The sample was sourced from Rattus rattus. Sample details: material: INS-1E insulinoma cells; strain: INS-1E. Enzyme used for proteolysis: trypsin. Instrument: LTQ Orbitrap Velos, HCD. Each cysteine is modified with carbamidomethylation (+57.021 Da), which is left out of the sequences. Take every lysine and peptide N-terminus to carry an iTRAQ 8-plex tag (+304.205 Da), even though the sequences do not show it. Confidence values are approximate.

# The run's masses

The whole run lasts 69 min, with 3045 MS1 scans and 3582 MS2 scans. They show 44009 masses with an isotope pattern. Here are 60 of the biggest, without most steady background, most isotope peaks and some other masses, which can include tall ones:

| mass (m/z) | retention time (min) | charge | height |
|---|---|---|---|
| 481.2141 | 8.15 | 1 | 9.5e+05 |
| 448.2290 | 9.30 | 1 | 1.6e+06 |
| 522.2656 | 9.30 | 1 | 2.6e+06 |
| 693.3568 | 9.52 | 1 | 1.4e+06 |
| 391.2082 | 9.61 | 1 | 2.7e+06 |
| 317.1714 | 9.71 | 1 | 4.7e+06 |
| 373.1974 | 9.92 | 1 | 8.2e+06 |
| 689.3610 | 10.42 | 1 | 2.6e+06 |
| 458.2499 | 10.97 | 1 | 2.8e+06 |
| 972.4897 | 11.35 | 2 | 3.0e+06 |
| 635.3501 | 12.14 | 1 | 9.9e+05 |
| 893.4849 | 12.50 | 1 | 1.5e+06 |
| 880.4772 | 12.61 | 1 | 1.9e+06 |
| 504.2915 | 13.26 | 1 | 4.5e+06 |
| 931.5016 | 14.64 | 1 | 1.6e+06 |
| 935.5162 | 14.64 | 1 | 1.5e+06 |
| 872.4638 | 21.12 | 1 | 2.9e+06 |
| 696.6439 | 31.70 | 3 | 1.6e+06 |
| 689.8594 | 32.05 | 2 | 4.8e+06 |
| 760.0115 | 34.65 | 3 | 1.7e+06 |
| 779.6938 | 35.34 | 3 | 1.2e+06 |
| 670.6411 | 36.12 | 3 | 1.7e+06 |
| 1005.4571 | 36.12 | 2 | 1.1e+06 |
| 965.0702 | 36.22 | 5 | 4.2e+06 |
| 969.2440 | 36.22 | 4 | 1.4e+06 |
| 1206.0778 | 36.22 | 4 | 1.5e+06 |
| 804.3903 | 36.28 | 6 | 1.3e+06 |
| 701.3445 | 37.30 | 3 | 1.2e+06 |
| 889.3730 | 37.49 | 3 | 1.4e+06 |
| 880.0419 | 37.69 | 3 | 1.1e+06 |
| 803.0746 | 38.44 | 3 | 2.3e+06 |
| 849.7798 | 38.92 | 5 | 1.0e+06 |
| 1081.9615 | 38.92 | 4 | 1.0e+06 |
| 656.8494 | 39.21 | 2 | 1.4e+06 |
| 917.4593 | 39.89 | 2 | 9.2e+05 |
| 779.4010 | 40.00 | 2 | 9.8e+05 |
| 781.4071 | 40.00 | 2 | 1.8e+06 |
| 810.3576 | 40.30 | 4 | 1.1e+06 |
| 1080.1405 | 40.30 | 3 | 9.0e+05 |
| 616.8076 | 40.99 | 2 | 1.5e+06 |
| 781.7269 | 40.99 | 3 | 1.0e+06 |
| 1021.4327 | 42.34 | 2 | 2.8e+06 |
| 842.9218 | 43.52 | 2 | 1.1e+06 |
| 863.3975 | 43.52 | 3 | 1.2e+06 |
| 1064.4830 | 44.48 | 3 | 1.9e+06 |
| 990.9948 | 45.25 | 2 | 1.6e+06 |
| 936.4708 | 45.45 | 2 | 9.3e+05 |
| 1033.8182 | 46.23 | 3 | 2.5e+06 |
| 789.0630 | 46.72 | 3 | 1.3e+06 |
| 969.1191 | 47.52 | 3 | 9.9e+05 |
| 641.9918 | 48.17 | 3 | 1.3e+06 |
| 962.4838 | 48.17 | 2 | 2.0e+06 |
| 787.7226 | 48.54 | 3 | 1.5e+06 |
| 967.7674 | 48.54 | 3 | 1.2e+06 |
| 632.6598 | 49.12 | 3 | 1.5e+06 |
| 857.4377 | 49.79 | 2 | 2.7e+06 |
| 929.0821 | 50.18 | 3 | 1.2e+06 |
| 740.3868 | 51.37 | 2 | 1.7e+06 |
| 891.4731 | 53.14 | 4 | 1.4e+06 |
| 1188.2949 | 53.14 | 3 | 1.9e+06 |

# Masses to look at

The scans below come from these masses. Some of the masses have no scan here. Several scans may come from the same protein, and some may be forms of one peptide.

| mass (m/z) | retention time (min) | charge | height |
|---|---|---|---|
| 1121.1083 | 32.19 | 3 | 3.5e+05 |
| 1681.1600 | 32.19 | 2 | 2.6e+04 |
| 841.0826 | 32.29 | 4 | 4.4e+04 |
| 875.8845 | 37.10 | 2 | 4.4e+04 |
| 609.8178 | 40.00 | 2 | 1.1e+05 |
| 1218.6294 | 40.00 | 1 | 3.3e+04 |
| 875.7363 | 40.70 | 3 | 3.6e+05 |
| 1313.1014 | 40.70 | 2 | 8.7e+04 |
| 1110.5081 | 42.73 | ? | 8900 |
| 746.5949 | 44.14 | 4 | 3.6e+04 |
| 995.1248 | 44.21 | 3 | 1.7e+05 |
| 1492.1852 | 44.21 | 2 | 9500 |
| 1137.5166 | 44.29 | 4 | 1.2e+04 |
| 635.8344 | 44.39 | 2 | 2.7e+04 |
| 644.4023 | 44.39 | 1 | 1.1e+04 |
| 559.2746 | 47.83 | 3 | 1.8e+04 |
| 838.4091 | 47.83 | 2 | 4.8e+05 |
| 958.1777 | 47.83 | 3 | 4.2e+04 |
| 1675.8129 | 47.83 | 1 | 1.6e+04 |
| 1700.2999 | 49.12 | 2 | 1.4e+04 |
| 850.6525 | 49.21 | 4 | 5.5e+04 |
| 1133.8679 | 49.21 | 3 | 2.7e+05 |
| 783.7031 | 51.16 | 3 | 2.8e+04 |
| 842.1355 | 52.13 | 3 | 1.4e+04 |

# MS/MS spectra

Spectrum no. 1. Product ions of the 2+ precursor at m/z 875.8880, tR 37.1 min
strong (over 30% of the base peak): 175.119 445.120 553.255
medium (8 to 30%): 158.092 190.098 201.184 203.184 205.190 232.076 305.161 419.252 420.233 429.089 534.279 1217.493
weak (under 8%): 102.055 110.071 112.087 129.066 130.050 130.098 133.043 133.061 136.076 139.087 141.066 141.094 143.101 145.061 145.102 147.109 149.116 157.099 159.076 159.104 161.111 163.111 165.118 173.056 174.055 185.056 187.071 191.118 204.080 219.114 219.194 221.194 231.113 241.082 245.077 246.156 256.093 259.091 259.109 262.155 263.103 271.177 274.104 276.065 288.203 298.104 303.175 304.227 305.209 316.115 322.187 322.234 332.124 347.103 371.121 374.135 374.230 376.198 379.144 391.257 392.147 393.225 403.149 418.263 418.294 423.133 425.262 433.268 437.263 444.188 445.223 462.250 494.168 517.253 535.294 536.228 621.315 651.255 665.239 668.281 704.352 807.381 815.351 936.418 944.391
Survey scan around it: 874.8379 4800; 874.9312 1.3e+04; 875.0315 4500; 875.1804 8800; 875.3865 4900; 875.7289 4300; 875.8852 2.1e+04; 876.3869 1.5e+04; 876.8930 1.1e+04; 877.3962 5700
Peptide: NN[Deamidated]SGEEFDCAFR (good, 85%); N[Deamidated]NSGEEFDCAFR (speculative, 15%)
Source protein: tRNA (cytosine(34)-C(5))-methyltransferase (Nsun2, D4A3S8, Rattus norvegicus)
Ions assigned for the leading candidate:
m/z 175.119: y1
m/z 322.187: y2
m/z 393.225: y3
m/z 553.255: y4
m/z 668.281: y5
m/z 815.351: y6
m/z 944.391: y7
m/z 1217.493: y10
m/z 419.252: b1
m/z 534.279: b2
m/z 621.315: b3
m/z 807.381: b5
m/z 936.418: b6
m/z 158.092: y1-NH3
m/z 305.161: y2-NH3
m/z 376.198: y3-NH3
m/z 536.228: y4-NH3
m/z 651.255: y5-NH3
m/z 517.253: b2-NH3
m/z 391.257: a1
m/z 256.093: SGE-H2O internal
m/z 274.104: SGE internal
m/z 298.104: GEE-H2O internal
m/z 316.115: GEE internal
m/z 347.103: DCA internal
m/z 374.135: EFD-H2O internal
m/z 379.144: CAF internal
m/z 392.147: EFD internal
m/z 403.149: SGEE internal
m/z 423.133: FDC internal
m/z 494.168: FDCA internal
m/z 102.055: immonium E
m/z 112.087: immonium R-NH3
m/z 133.043: immonium C(cam)
m/z 305.209: whole tag

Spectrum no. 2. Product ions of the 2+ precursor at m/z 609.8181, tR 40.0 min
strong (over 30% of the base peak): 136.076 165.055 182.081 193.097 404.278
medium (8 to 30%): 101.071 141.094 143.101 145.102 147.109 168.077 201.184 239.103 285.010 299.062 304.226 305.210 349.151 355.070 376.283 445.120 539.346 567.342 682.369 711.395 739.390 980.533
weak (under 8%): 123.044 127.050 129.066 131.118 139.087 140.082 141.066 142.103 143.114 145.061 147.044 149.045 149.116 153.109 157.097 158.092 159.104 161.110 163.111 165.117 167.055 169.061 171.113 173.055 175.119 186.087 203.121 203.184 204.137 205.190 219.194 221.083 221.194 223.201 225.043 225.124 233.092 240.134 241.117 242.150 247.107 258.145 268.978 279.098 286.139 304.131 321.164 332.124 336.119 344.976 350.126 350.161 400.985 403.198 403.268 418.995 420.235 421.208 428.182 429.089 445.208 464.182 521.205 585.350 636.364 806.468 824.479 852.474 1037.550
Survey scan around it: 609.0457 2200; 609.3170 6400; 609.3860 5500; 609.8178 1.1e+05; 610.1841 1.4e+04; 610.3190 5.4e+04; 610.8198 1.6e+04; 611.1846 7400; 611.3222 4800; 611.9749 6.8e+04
Peptide: VYN[Deamidated]GLQGY (firm, 99%)
Source protein: DnaJ homolog subfamily B member 11 (Dnajb11, Q6TUG0, Rattus norvegicus)
Ions assigned:
m/z 182.081: y1
m/z 239.103: y2
m/z 404.278: b1
m/z 567.342: b2
m/z 682.369: b3
m/z 739.390: b4
m/z 852.474: b5
m/z 980.533: b6
m/z 1037.550: b7
m/z 349.151: y3-H2O
m/z 376.283: a1
m/z 539.346: a2
m/z 711.395: a4
m/z 824.479: a5
m/z 145.061: N[Deamidated]G-CO internal
m/z 158.092: QG-CO internal
m/z 171.113: GL internal
m/z 173.055: N[Deamidated]G internal
m/z 186.087: QG internal
m/z 242.150: LQ internal
m/z 279.098: YN[Deamidated] internal
m/z 286.139: N[Deamidated]GL internal
m/z 336.119: YN[Deamidated]G internal
m/z 101.071: immonium Q
m/z 136.076: immonium Y
m/z 305.210: whole tag
m/z 350.161: y3-H2O isotope

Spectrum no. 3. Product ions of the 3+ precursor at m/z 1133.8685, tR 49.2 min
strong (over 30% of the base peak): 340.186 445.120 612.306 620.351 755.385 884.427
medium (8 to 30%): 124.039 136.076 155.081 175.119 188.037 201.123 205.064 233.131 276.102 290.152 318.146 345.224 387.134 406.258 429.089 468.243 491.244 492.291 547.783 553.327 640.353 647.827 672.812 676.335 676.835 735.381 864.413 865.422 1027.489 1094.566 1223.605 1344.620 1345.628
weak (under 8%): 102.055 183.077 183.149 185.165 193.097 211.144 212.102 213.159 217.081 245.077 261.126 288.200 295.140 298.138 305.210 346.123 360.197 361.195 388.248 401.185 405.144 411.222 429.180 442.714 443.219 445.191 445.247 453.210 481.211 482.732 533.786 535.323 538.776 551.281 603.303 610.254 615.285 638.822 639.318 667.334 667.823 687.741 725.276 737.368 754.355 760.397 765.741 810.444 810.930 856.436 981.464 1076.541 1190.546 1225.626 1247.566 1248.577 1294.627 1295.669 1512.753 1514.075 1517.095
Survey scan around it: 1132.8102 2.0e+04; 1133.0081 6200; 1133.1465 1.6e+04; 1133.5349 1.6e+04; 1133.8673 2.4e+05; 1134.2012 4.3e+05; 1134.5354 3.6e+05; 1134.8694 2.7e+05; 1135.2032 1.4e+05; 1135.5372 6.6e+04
Peptide: TFSDEPLEAGM[Oxidation]IVTDEPGYYEDGAFGIR (firm, 99%)
Source protein: Xaa-Pro aminopeptidase 1 (Xpnpep1, O54975, Rattus norvegicus)
Ions assigned:
m/z 175.119: y1
m/z 288.200: y2
m/z 345.224: y3
m/z 492.291: y4
m/z 620.351: y6
m/z 735.381: y7
m/z 864.413: y8
m/z 1027.489: y9
m/z 1190.546: y10
m/z 1247.566: y11
m/z 1344.620: y12
m/z 672.812: y12^2
m/z 406.258: b1
m/z 553.327: b2
m/z 640.353: b3
m/z 755.385: b4
m/z 884.427: b5
m/z 1094.566: b7
m/z 1223.605: b8
m/z 1294.627: b9
m/z 615.285: y11-H2O^2
m/z 535.323: b2-H2O
m/z 737.368: b4-H2O
m/z 1076.541: b7-H2O
m/z 856.436: a5
m/z 155.081: PG internal
m/z 183.149: PL-CO internal
m/z 185.165: IV-CO internal
m/z 201.123: VT internal
m/z 205.064: GM[Oxidation] internal
m/z 211.144: PL internal
m/z 213.159: IV internal
m/z 217.081: TD internal
m/z 233.131: M[Oxidation]I-CO internal
m/z 245.077: DE internal
m/z 261.126: M[Oxidation]I internal
m/z 276.102: AGM[Oxidation] internal
m/z 318.146: GM[Oxidation]I internal
m/z 340.186: EPL internal
m/z 346.123: TDE internal
m/z 360.197: M[Oxidation]IV internal
m/z 405.144: EAGM[Oxidation] internal
m/z 411.222: PLEA internal
m/z 445.191: VTDE internal
m/z 468.243: PLEAG internal
m/z 481.211: PGYY internal
m/z 610.254: PGYYE internal
m/z 725.276: PGYYED internal
m/z 102.055: immonium E
m/z 136.076: immonium Y
m/z 305.210: whole tag
m/z 865.422: y8 isotope
m/z 1248.577: y11 isotope
m/z 1345.628: y12 isotope

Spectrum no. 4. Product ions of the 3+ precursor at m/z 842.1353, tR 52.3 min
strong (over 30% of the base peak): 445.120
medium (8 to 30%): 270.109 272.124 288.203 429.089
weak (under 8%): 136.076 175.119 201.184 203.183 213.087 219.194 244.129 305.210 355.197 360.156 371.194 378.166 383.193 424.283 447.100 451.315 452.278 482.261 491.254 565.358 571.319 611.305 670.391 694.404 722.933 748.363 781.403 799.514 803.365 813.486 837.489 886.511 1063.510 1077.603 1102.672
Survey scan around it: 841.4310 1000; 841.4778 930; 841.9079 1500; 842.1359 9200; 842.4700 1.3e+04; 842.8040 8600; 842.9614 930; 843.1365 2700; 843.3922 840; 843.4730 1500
Peptide: unknown

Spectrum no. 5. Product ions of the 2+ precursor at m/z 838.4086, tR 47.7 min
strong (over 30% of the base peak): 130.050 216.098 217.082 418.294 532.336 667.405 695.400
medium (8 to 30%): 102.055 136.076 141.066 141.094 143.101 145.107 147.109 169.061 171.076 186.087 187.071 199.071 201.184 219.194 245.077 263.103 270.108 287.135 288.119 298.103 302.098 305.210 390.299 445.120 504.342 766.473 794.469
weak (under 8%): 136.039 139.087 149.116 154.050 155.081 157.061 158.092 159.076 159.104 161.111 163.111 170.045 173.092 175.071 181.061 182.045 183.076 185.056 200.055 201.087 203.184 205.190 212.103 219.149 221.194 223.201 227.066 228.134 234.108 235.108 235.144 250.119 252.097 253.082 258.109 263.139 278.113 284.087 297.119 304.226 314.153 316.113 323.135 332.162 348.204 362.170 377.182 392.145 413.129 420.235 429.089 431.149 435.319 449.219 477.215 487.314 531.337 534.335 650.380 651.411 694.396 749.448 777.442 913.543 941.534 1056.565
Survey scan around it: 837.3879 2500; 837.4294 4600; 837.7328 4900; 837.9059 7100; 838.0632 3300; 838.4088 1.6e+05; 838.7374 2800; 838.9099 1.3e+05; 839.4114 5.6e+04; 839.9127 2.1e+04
Peptide: LNYVFDEGEANT (firm, 99%)
Source protein: Phosphatidylinositol-specific phospholipase C, X domain containing 3 (Plcxd3, D4A1H2, Rattus norvegicus)
Ions assigned:
m/z 234.108: y2
m/z 418.294: b1
m/z 532.336: b2
m/z 695.400: b3
m/z 794.469: b4
m/z 941.534: b5
m/z 1056.565: b6
m/z 102.055: y1-H2O
m/z 216.098: y2-H2O
m/z 217.082: y2-NH3
m/z 287.135: y3-H2O
m/z 288.119: y3-NH3
m/z 777.442: b4-NH3
m/z 390.299: a1
m/z 504.342: a2
m/z 667.405: a3
m/z 766.473: a4
m/z 913.543: a5
m/z 158.092: AN-CO internal
m/z 159.076: EG-CO internal
m/z 169.061: EG-H2O internal
m/z 173.092: EA-CO internal
m/z 183.076: EA-H2O internal
m/z 186.087: AN internal
m/z 187.071: EG internal
m/z 201.087: EA internal
m/z 227.066: DE-H2O internal
m/z 235.108: FD-CO internal
m/z 235.144: YV-CO internal
m/z 245.077: DE internal
m/z 250.119: NY-CO internal
m/z 258.109: GEA internal
m/z 263.103: FD internal
m/z 263.139: YV internal
m/z 278.113: NY internal
m/z 284.087: DEG-H2O internal
m/z 298.103: EGE-H2O internal
m/z 302.098: DEG internal
m/z 316.113: EGE internal
m/z 362.170: VFD internal
m/z 377.182: NYV internal
m/z 392.145: FDE internal
m/z 136.076: immonium Y
m/z 305.210: whole tag

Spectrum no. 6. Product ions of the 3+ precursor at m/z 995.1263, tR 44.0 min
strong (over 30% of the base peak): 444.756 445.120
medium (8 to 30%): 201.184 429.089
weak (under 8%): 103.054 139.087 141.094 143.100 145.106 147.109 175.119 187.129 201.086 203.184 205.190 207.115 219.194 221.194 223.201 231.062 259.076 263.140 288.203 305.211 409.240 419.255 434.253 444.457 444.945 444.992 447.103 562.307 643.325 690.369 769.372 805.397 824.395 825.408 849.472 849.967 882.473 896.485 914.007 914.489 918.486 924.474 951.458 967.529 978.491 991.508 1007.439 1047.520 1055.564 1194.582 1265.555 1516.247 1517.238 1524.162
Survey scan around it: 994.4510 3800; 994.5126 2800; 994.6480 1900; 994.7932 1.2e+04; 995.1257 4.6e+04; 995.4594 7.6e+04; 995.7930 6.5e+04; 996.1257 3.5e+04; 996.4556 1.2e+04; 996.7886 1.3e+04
Peptide: EQQDLEFAKEM[Oxidation]AEDDDDSFP (good, 90%)
Source protein: 26S proteasome non-ATPase regulatory subunit 3 (Psmd3, A6HIT6, Rattus norvegicus)
Ions assigned:
m/z 263.140: y2
m/z 434.253: b1
m/z 562.307: b2
m/z 690.369: b3
m/z 805.397: b4
m/z 918.486: b5
m/z 1047.520: b6
m/z 1194.582: b7
m/z 849.472: b9^2
m/z 914.007: b10^2
m/z 978.491: b11-H2O^2
m/z 305.211: whole tag

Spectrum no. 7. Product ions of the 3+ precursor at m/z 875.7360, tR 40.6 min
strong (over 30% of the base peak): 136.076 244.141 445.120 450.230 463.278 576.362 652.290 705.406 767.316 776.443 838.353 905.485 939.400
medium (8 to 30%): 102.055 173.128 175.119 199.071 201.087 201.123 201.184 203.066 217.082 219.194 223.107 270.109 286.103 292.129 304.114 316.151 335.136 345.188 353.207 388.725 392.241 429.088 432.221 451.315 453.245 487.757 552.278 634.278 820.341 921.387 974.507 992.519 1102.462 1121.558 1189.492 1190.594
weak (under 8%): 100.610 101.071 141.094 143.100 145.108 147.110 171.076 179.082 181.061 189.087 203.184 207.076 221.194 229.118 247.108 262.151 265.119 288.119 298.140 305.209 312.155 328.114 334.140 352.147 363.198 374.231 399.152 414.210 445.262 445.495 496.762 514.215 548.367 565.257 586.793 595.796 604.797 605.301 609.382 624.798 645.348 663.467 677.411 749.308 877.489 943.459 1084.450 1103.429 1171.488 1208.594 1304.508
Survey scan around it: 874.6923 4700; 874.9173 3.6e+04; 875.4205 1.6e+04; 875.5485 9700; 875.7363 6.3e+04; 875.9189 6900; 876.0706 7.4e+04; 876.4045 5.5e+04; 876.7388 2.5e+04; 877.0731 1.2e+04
Peptide: SALEAESESLDSYTADSDSTSR (firm, 99%)
Source protein: Synaptotagmin-like protein 4 (Sytl4, Q8VHQ7, Rattus norvegicus)
Ions assigned:
m/z 175.119: y1
m/z 262.151: y2
m/z 363.198: y3
m/z 450.230: y4
m/z 565.257: y5
m/z 652.290: y6
m/z 767.316: y7
m/z 838.353: y8
m/z 939.400: y9
m/z 1102.462: y10
m/z 1189.492: y11
m/z 1304.508: y12
m/z 392.241: b1
m/z 463.278: b2
m/z 576.362: b3
m/z 705.406: b4
m/z 776.443: b5
m/z 905.485: b6
m/z 992.519: b7
m/z 1121.558: b8
m/z 1208.594: b9
m/z 244.141: y2-H2O
m/z 345.188: y3-H2O
m/z 432.221: y4-H2O
m/z 634.278: y6-H2O
m/z 749.308: y7-H2O
m/z 820.341: y8-H2O
m/z 921.387: y9-H2O
m/z 1084.450: y10-H2O
m/z 1171.488: y11-H2O
m/z 974.507: b7-H2O
m/z 1190.594: b9-H2O
m/z 548.367: a3
m/z 677.411: a4
m/z 877.489: a6
m/z 171.076: ST-H2O internal
m/z 173.128: SL-CO internal
m/z 189.087: ST internal
m/z 199.071: ES-H2O internal
m/z 201.087: EA internal
m/z 201.123: SL internal
m/z 203.066: DS internal
m/z 217.082: ES internal
m/z 229.118: LD internal
m/z 247.108: YT-H2O internal
m/z 265.119: YT internal
m/z 270.109: AES-H2O internal
m/z 286.103: SES-H2O internal
m/z 288.119: AES internal
m/z 298.140: SLD-H2O internal
m/z 304.114: SES internal
m/z 316.151: SLD internal
m/z 334.140: SYT-H2O internal
m/z 352.147: SYT internal
m/z 102.055: immonium E
m/z 136.076: immonium Y
m/z 305.209: whole tag

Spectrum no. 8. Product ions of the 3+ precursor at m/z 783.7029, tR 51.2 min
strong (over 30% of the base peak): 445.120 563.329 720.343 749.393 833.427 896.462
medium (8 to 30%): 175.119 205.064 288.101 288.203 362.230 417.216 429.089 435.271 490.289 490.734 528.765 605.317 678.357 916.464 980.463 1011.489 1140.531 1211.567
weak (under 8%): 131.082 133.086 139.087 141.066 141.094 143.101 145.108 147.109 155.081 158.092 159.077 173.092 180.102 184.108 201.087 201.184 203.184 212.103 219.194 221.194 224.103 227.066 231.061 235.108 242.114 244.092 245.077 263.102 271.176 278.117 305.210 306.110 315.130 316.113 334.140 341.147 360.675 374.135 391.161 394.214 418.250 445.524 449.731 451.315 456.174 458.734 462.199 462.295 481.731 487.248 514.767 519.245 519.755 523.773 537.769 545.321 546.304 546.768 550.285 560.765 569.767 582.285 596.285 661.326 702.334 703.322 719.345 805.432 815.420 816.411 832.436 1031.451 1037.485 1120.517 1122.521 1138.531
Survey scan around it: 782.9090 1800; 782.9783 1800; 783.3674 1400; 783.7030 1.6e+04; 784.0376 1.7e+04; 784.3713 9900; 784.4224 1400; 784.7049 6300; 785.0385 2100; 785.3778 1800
Peptide: GQN[Deamidated]DLM[Oxidation]GTAEDFADQFLR (firm, 98%)
Source protein: Surfeit locus protein 1 (Surf4, A0A8L2UMZ7, Rattus norvegicus)
Ions assigned:
m/z 175.119: y1
m/z 288.203: y2
m/z 435.271: y3
m/z 563.329: y4
m/z 678.357: y5
m/z 749.393: y6
m/z 896.462: y7
m/z 1011.489: y8
m/z 1140.531: y9
m/z 1211.567: y10
m/z 362.230: b1
m/z 490.289: b2
m/z 605.317: b3
m/z 720.343: b4
m/z 833.427: b5
m/z 980.463: b6
m/z 1037.485: b7
m/z 1138.531: b8
m/z 158.092: y1-NH3
m/z 271.176: y2-NH3
m/z 545.321: y4-H2O
m/z 546.304: y4-NH3
m/z 661.326: y5-NH3
m/z 1122.521: y9-H2O
m/z 702.334: b4-H2O
m/z 703.322: b4-NH3
m/z 815.420: b5-H2O
m/z 816.411: b5-NH3
m/z 916.464: b6-CH4SO
m/z 1120.517: b8-H2O
m/z 462.295: a2
m/z 805.432: a5
m/z 131.082: GT-CO internal
m/z 141.066: GT-H2O internal
m/z 155.081: TA-H2O internal
m/z 159.077: GT internal
m/z 173.092: TA internal
m/z 201.087: AE internal
m/z 205.064: M[Oxidation]G internal
m/z 227.066: ED-H2O internal
m/z 231.061: N[Deamidated]D internal
m/z 235.108: DF-CO internal
m/z 244.092: QN[Deamidated] internal
m/z 245.077: ED internal
m/z 263.102: DF internal
m/z 288.101: M[Oxidation]GT-H2O internal
m/z 306.110: M[Oxidation]GT internal
m/z 315.130: ADQ internal
m/z 316.113: AED internal
m/z 334.140: DFA internal
m/z 391.161: DQF internal
m/z 462.199: FADQ internal
m/z 305.210: whole tag

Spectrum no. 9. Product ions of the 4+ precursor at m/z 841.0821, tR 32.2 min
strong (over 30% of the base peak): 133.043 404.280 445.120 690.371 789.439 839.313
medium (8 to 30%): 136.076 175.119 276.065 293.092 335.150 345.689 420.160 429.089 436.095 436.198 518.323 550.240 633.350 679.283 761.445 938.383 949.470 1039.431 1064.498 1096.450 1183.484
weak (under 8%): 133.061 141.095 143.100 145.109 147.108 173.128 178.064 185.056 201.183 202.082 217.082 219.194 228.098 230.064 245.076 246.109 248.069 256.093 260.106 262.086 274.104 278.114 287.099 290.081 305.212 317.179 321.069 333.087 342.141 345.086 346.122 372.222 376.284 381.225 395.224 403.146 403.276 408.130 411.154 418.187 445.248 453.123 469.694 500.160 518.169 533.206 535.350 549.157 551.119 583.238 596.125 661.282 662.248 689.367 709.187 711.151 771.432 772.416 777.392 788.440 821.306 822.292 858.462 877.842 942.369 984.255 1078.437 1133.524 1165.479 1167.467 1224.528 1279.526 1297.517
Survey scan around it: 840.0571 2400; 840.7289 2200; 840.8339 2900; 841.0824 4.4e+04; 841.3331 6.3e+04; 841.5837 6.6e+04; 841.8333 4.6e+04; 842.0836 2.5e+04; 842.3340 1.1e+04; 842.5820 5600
Peptide: VNDGVCDCCDGTDEYNSGTVCENTCR (firm, 99%)
Source protein: Glucosidase 2 subunit beta (Prkcsh, F7EM53, Rattus norvegicus)
Ions assigned:
m/z 175.119: y1
m/z 335.150: y2
m/z 436.198: y3
m/z 550.240: y4
m/z 679.283: y5
m/z 839.313: y6
m/z 420.160: y6^2
m/z 938.383: y7
m/z 469.694: y7^2
m/z 1039.431: y8
m/z 1096.450: y9
m/z 1183.484: y10
m/z 1297.517: y11
m/z 404.280: b1
m/z 518.323: b2
m/z 633.350: b3
m/z 690.371: b4
m/z 789.439: b5
m/z 949.470: b6
m/z 1064.498: b7
m/z 1224.528: b8
m/z 418.187: y3-H2O
m/z 821.306: y6-H2O
m/z 822.292: y6-NH3
m/z 411.154: y6-H2O^2
m/z 1078.437: y9-H2O
m/z 1165.479: y10-H2O
m/z 583.238: y10-H2O^2
m/z 1279.526: y11-H2O
m/z 771.432: b5-H2O
m/z 772.416: b5-NH3
m/z 376.284: a1
m/z 761.445: a5
m/z 202.082: NS internal
m/z 217.082: TD internal
m/z 228.098: SGT-H2O internal
m/z 245.076: DE internal
m/z 246.109: SGT internal
m/z 248.069: CD-CO internal
m/z 256.093: DGT-H2O internal
m/z 260.106: VC internal
m/z 262.086: TC internal
m/z 274.104: DGT internal
m/z 276.065: CD internal
m/z 278.114: YN internal
m/z 287.099: NDG internal
m/z 290.081: CE internal
m/z 321.069: CC internal
m/z 333.087: CDG internal
m/z 346.122: TDE internal
m/z 403.146: GTDE internal
m/z 436.095: CDC internal
m/z 551.119: DCCD internal
m/z 596.125: CDCC internal
m/z 133.043: immonium C(cam)
m/z 136.076: immonium Y
m/z 305.212: whole tag

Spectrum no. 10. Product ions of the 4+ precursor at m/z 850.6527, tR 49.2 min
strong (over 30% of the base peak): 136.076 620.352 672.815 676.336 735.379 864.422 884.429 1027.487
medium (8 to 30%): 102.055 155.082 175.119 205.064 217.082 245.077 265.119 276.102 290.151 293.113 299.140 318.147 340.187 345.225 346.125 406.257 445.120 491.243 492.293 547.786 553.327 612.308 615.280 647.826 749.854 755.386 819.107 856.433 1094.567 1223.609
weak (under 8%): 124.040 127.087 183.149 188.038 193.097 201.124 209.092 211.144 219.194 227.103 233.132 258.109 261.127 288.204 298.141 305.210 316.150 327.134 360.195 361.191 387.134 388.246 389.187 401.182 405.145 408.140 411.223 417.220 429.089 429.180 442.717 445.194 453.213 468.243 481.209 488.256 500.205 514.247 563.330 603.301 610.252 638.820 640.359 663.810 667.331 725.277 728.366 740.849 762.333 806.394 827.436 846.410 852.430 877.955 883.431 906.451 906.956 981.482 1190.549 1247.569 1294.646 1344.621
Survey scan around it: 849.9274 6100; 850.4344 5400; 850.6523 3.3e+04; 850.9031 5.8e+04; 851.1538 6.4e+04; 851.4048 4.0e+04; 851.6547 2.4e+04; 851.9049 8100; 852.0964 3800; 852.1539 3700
Same neutral mass as scan 3, in a different charge state and at about the same time. The peaks in common include that scan's y6, y7, y8, y9, y10, y11, y12 and y12^2.
Peptide: TFSDEPLEAGM[Oxidation]IVTDEPGYYEDGAFGIR (firm, 99%)
Source protein: Xaa-Pro aminopeptidase 1 (Xpnpep1, O54975, Rattus norvegicus)
Ions assigned:
m/z 175.119: y1
m/z 288.204: y2
m/z 345.225: y3
m/z 492.293: y4
m/z 563.330: y5
m/z 620.352: y6
m/z 735.379: y7
m/z 864.422: y8
m/z 1027.487: y9
m/z 514.247: y9^2
m/z 1190.549: y10
m/z 1247.569: y11
m/z 1344.621: y12
m/z 672.815: y12^2
m/z 406.257: b1
m/z 553.327: b2
m/z 640.359: b3
m/z 755.386: b4
m/z 884.429: b5
m/z 981.482: b6
m/z 1094.567: b7
m/z 1223.609: b8
m/z 1294.646: b9
m/z 615.280: y11-H2O^2
m/z 663.810: y12-H2O^2
m/z 856.433: a5
m/z 127.087: PG-CO internal
m/z 155.082: PG internal
m/z 183.149: PL-CO internal
m/z 201.124: VT internal
m/z 205.064: GM[Oxidation] internal
m/z 209.092: EP-H2O internal
m/z 211.144: PL internal
m/z 217.082: TD internal
m/z 227.103: EP internal
m/z 233.132: M[Oxidation]I-CO internal
m/z 245.077: DE internal
m/z 258.109: EAG internal
m/z 261.127: M[Oxidation]I internal
m/z 265.119: YE-CO internal
m/z 276.102: AGM[Oxidation] internal
m/z 293.113: YE internal
m/z 298.141: VTD-H2O internal
m/z 299.140: YY-CO internal
m/z 316.150: VTD internal
m/z 318.147: GM[Oxidation]I internal
m/z 327.134: YY internal
m/z 340.187: EPL internal
m/z 346.125: TDE internal
m/z 360.195: M[Oxidation]IV internal
m/z 389.187: AGM[Oxidation]I internal
m/z 405.145: EAGM[Oxidation] internal
m/z 408.140: YED internal
m/z 411.223: PLEA internal
m/z 417.220: GM[Oxidation]IV internal
m/z 445.194: VTDE internal
m/z 468.243: PLEAG internal
m/z 481.209: PGYY internal
m/z 610.252: PGYYE internal
m/z 725.277: PGYYED internal
m/z 102.055: immonium E
m/z 136.076: immonium Y
m/z 305.210: whole tag

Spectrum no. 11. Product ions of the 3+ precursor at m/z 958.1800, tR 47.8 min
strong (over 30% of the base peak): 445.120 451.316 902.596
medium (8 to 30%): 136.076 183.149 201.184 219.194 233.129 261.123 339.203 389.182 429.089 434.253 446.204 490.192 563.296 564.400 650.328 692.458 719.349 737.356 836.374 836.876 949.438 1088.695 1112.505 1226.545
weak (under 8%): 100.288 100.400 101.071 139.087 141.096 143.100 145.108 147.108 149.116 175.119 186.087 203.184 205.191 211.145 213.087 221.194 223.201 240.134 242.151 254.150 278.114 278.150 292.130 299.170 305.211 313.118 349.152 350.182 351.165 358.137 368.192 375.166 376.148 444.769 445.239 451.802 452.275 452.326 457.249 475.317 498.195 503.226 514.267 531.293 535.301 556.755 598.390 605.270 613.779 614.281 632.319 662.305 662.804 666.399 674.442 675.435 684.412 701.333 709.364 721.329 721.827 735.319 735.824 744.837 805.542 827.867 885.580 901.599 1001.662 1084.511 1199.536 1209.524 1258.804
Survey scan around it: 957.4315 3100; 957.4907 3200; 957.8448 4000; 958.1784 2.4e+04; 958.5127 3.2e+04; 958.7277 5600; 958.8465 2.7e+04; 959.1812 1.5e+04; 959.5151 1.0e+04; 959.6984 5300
Peptide: EESSPDYNPYQGISVPLQLK (firm, 99%)
Source protein: Secretogranin-2 (Scg2, P10362, Rattus norvegicus)
Ions assigned:
m/z 451.316: y1
m/z 564.400: y2
m/z 692.458: y3
m/z 805.542: y4
m/z 902.596: y5
m/z 451.802: y5^2
m/z 1001.662: y6
m/z 1088.695: y7
m/z 1258.804: y9
m/z 434.253: b1
m/z 563.296: b2
m/z 650.328: b3
m/z 737.356: b4
m/z 949.438: b6
m/z 1112.505: b7
m/z 1226.545: b8
m/z 674.442: y3-H2O
m/z 675.435: y3-NH3
m/z 632.319: b3-H2O
m/z 719.349: b4-H2O
m/z 1209.524: b8-NH3
m/z 535.301: a2
m/z 709.364: a4
m/z 1084.511: a7
m/z 183.149: PL-CO internal
m/z 186.087: QG internal
m/z 211.145: PL internal
m/z 213.087: PD internal
m/z 233.129: PY-CO internal
m/z 242.151: LQ internal
m/z 261.123: PY internal
m/z 278.114: YN internal
m/z 292.130: YQ internal
m/z 299.170: QGI internal
m/z 339.203: PLQ internal
m/z 349.152: YQG internal
m/z 375.166: YNP internal
m/z 376.148: PDY internal
m/z 389.182: PYQ internal
m/z 446.204: PYQG internal
m/z 490.192: PDYN internal
m/z 503.226: NPYQ internal
m/z 101.071: immonium Q
m/z 136.076: immonium Y
m/z 305.211: whole tag
m/z 452.326: y1 isotope

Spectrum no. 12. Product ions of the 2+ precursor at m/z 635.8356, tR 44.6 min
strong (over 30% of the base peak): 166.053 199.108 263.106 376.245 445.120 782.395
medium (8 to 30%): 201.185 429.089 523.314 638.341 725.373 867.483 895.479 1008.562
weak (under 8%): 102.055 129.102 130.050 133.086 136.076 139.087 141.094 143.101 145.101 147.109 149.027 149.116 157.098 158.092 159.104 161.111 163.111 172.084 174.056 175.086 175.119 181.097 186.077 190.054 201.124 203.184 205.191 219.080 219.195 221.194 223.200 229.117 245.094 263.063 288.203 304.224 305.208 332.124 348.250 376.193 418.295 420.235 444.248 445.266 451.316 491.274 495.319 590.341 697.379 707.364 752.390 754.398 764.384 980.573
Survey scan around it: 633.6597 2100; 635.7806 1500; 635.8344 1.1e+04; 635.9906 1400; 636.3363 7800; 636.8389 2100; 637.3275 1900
Peptide: AFDSGIIPM[Oxidation] (firm, 98%)
Source protein: ATP-citrate synthase (Acly, P16638, Rattus norvegicus)
Ions assigned:
m/z 166.053: y1
m/z 263.106: y2
m/z 376.193: y3
m/z 376.245: b1
m/z 523.314: b2
m/z 638.341: b3
m/z 725.373: b4
m/z 782.395: b5
m/z 895.479: b6
m/z 1008.562: b7
m/z 102.055: y1-CH4SO
m/z 199.108: y2-CH4SO
m/z 245.094: y2-H2O
m/z 707.364: b4-H2O
m/z 764.384: b5-H2O
m/z 348.250: a1
m/z 495.319: a2
m/z 697.379: a4
m/z 754.398: a5
m/z 867.483: a6
m/z 980.573: a7
m/z 305.208: whole tag

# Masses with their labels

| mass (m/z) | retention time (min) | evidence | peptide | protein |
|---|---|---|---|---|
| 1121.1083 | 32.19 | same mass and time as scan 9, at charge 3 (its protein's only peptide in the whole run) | VNDGVCDCCDGTDEYNSGTVCENTCR | Prkcsh (rests on one peptide) |
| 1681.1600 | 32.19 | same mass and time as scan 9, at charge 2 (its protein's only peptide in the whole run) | VNDGVCDCCDGTDEYNSGTVCENTCR | Prkcsh (rests on one peptide) |
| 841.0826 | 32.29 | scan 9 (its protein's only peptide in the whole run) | VNDGVCDCCDGTDEYNSGTVCENTCR | Prkcsh (rests on one peptide) |
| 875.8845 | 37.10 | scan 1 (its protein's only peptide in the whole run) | NN[Deamidated]SGEEFDCAFR (site uncertain) | Nsun2 (rests on one peptide) |
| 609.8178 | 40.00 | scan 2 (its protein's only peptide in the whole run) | VYN[Deamidated]GLQGY | Dnajb11 (rests on one peptide) |
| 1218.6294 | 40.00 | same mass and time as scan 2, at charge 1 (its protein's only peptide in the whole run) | VYN[Deamidated]GLQGY | Dnajb11 (rests on one peptide) |
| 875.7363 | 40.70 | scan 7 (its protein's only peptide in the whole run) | SALEAESESLDSYTADSDSTSR | Sytl4 (rests on one peptide) |
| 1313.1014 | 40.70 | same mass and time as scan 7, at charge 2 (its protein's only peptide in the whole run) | SALEAESESLDSYTADSDSTSR | Sytl4 (rests on one peptide) |
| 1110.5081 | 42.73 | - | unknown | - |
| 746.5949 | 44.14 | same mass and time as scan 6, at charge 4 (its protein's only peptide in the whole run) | EQQDLEFAKEM[Oxidation]AEDDDDSFP | Psmd3 (rests on one peptide) |
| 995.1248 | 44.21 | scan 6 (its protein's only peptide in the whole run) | EQQDLEFAKEM[Oxidation]AEDDDDSFP | Psmd3 (rests on one peptide) |
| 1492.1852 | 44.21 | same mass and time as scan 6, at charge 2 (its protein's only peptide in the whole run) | EQQDLEFAKEM[Oxidation]AEDDDDSFP | Psmd3 (rests on one peptide) |
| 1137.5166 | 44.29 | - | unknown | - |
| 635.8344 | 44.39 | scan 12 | AFDSGIIPM[Oxidation] | Acly |
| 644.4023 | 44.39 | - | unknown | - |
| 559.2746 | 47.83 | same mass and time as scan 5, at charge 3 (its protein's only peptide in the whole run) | LNYVFDEGEANT | Plcxd3 (rests on one peptide) |
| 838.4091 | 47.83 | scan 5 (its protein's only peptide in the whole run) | LNYVFDEGEANT | Plcxd3 (rests on one peptide) |
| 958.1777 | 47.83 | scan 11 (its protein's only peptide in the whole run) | EESSPDYNPYQGISVPLQLK | Scg2 (rests on one peptide) |
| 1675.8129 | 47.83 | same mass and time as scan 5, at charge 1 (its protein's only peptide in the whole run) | LNYVFDEGEANT | Plcxd3 (rests on one peptide) |
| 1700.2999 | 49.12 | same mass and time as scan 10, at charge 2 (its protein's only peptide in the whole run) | TFSDEPLEAGM[Oxidation]IVTDEPGYYEDGAFGIR | Xpnpep1 (rests on one peptide) |
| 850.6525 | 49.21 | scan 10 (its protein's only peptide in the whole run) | TFSDEPLEAGM[Oxidation]IVTDEPGYYEDGAFGIR | Xpnpep1 (rests on one peptide) |
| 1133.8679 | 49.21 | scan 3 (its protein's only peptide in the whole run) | TFSDEPLEAGM[Oxidation]IVTDEPGYYEDGAFGIR | Xpnpep1 (rests on one peptide) |
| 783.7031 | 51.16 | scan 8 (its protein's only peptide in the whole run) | GQN[Deamidated]DLM[Oxidation]GTAEDFADQFLR | Surf4 (rests on one peptide) |
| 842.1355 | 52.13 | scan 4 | unknown | - |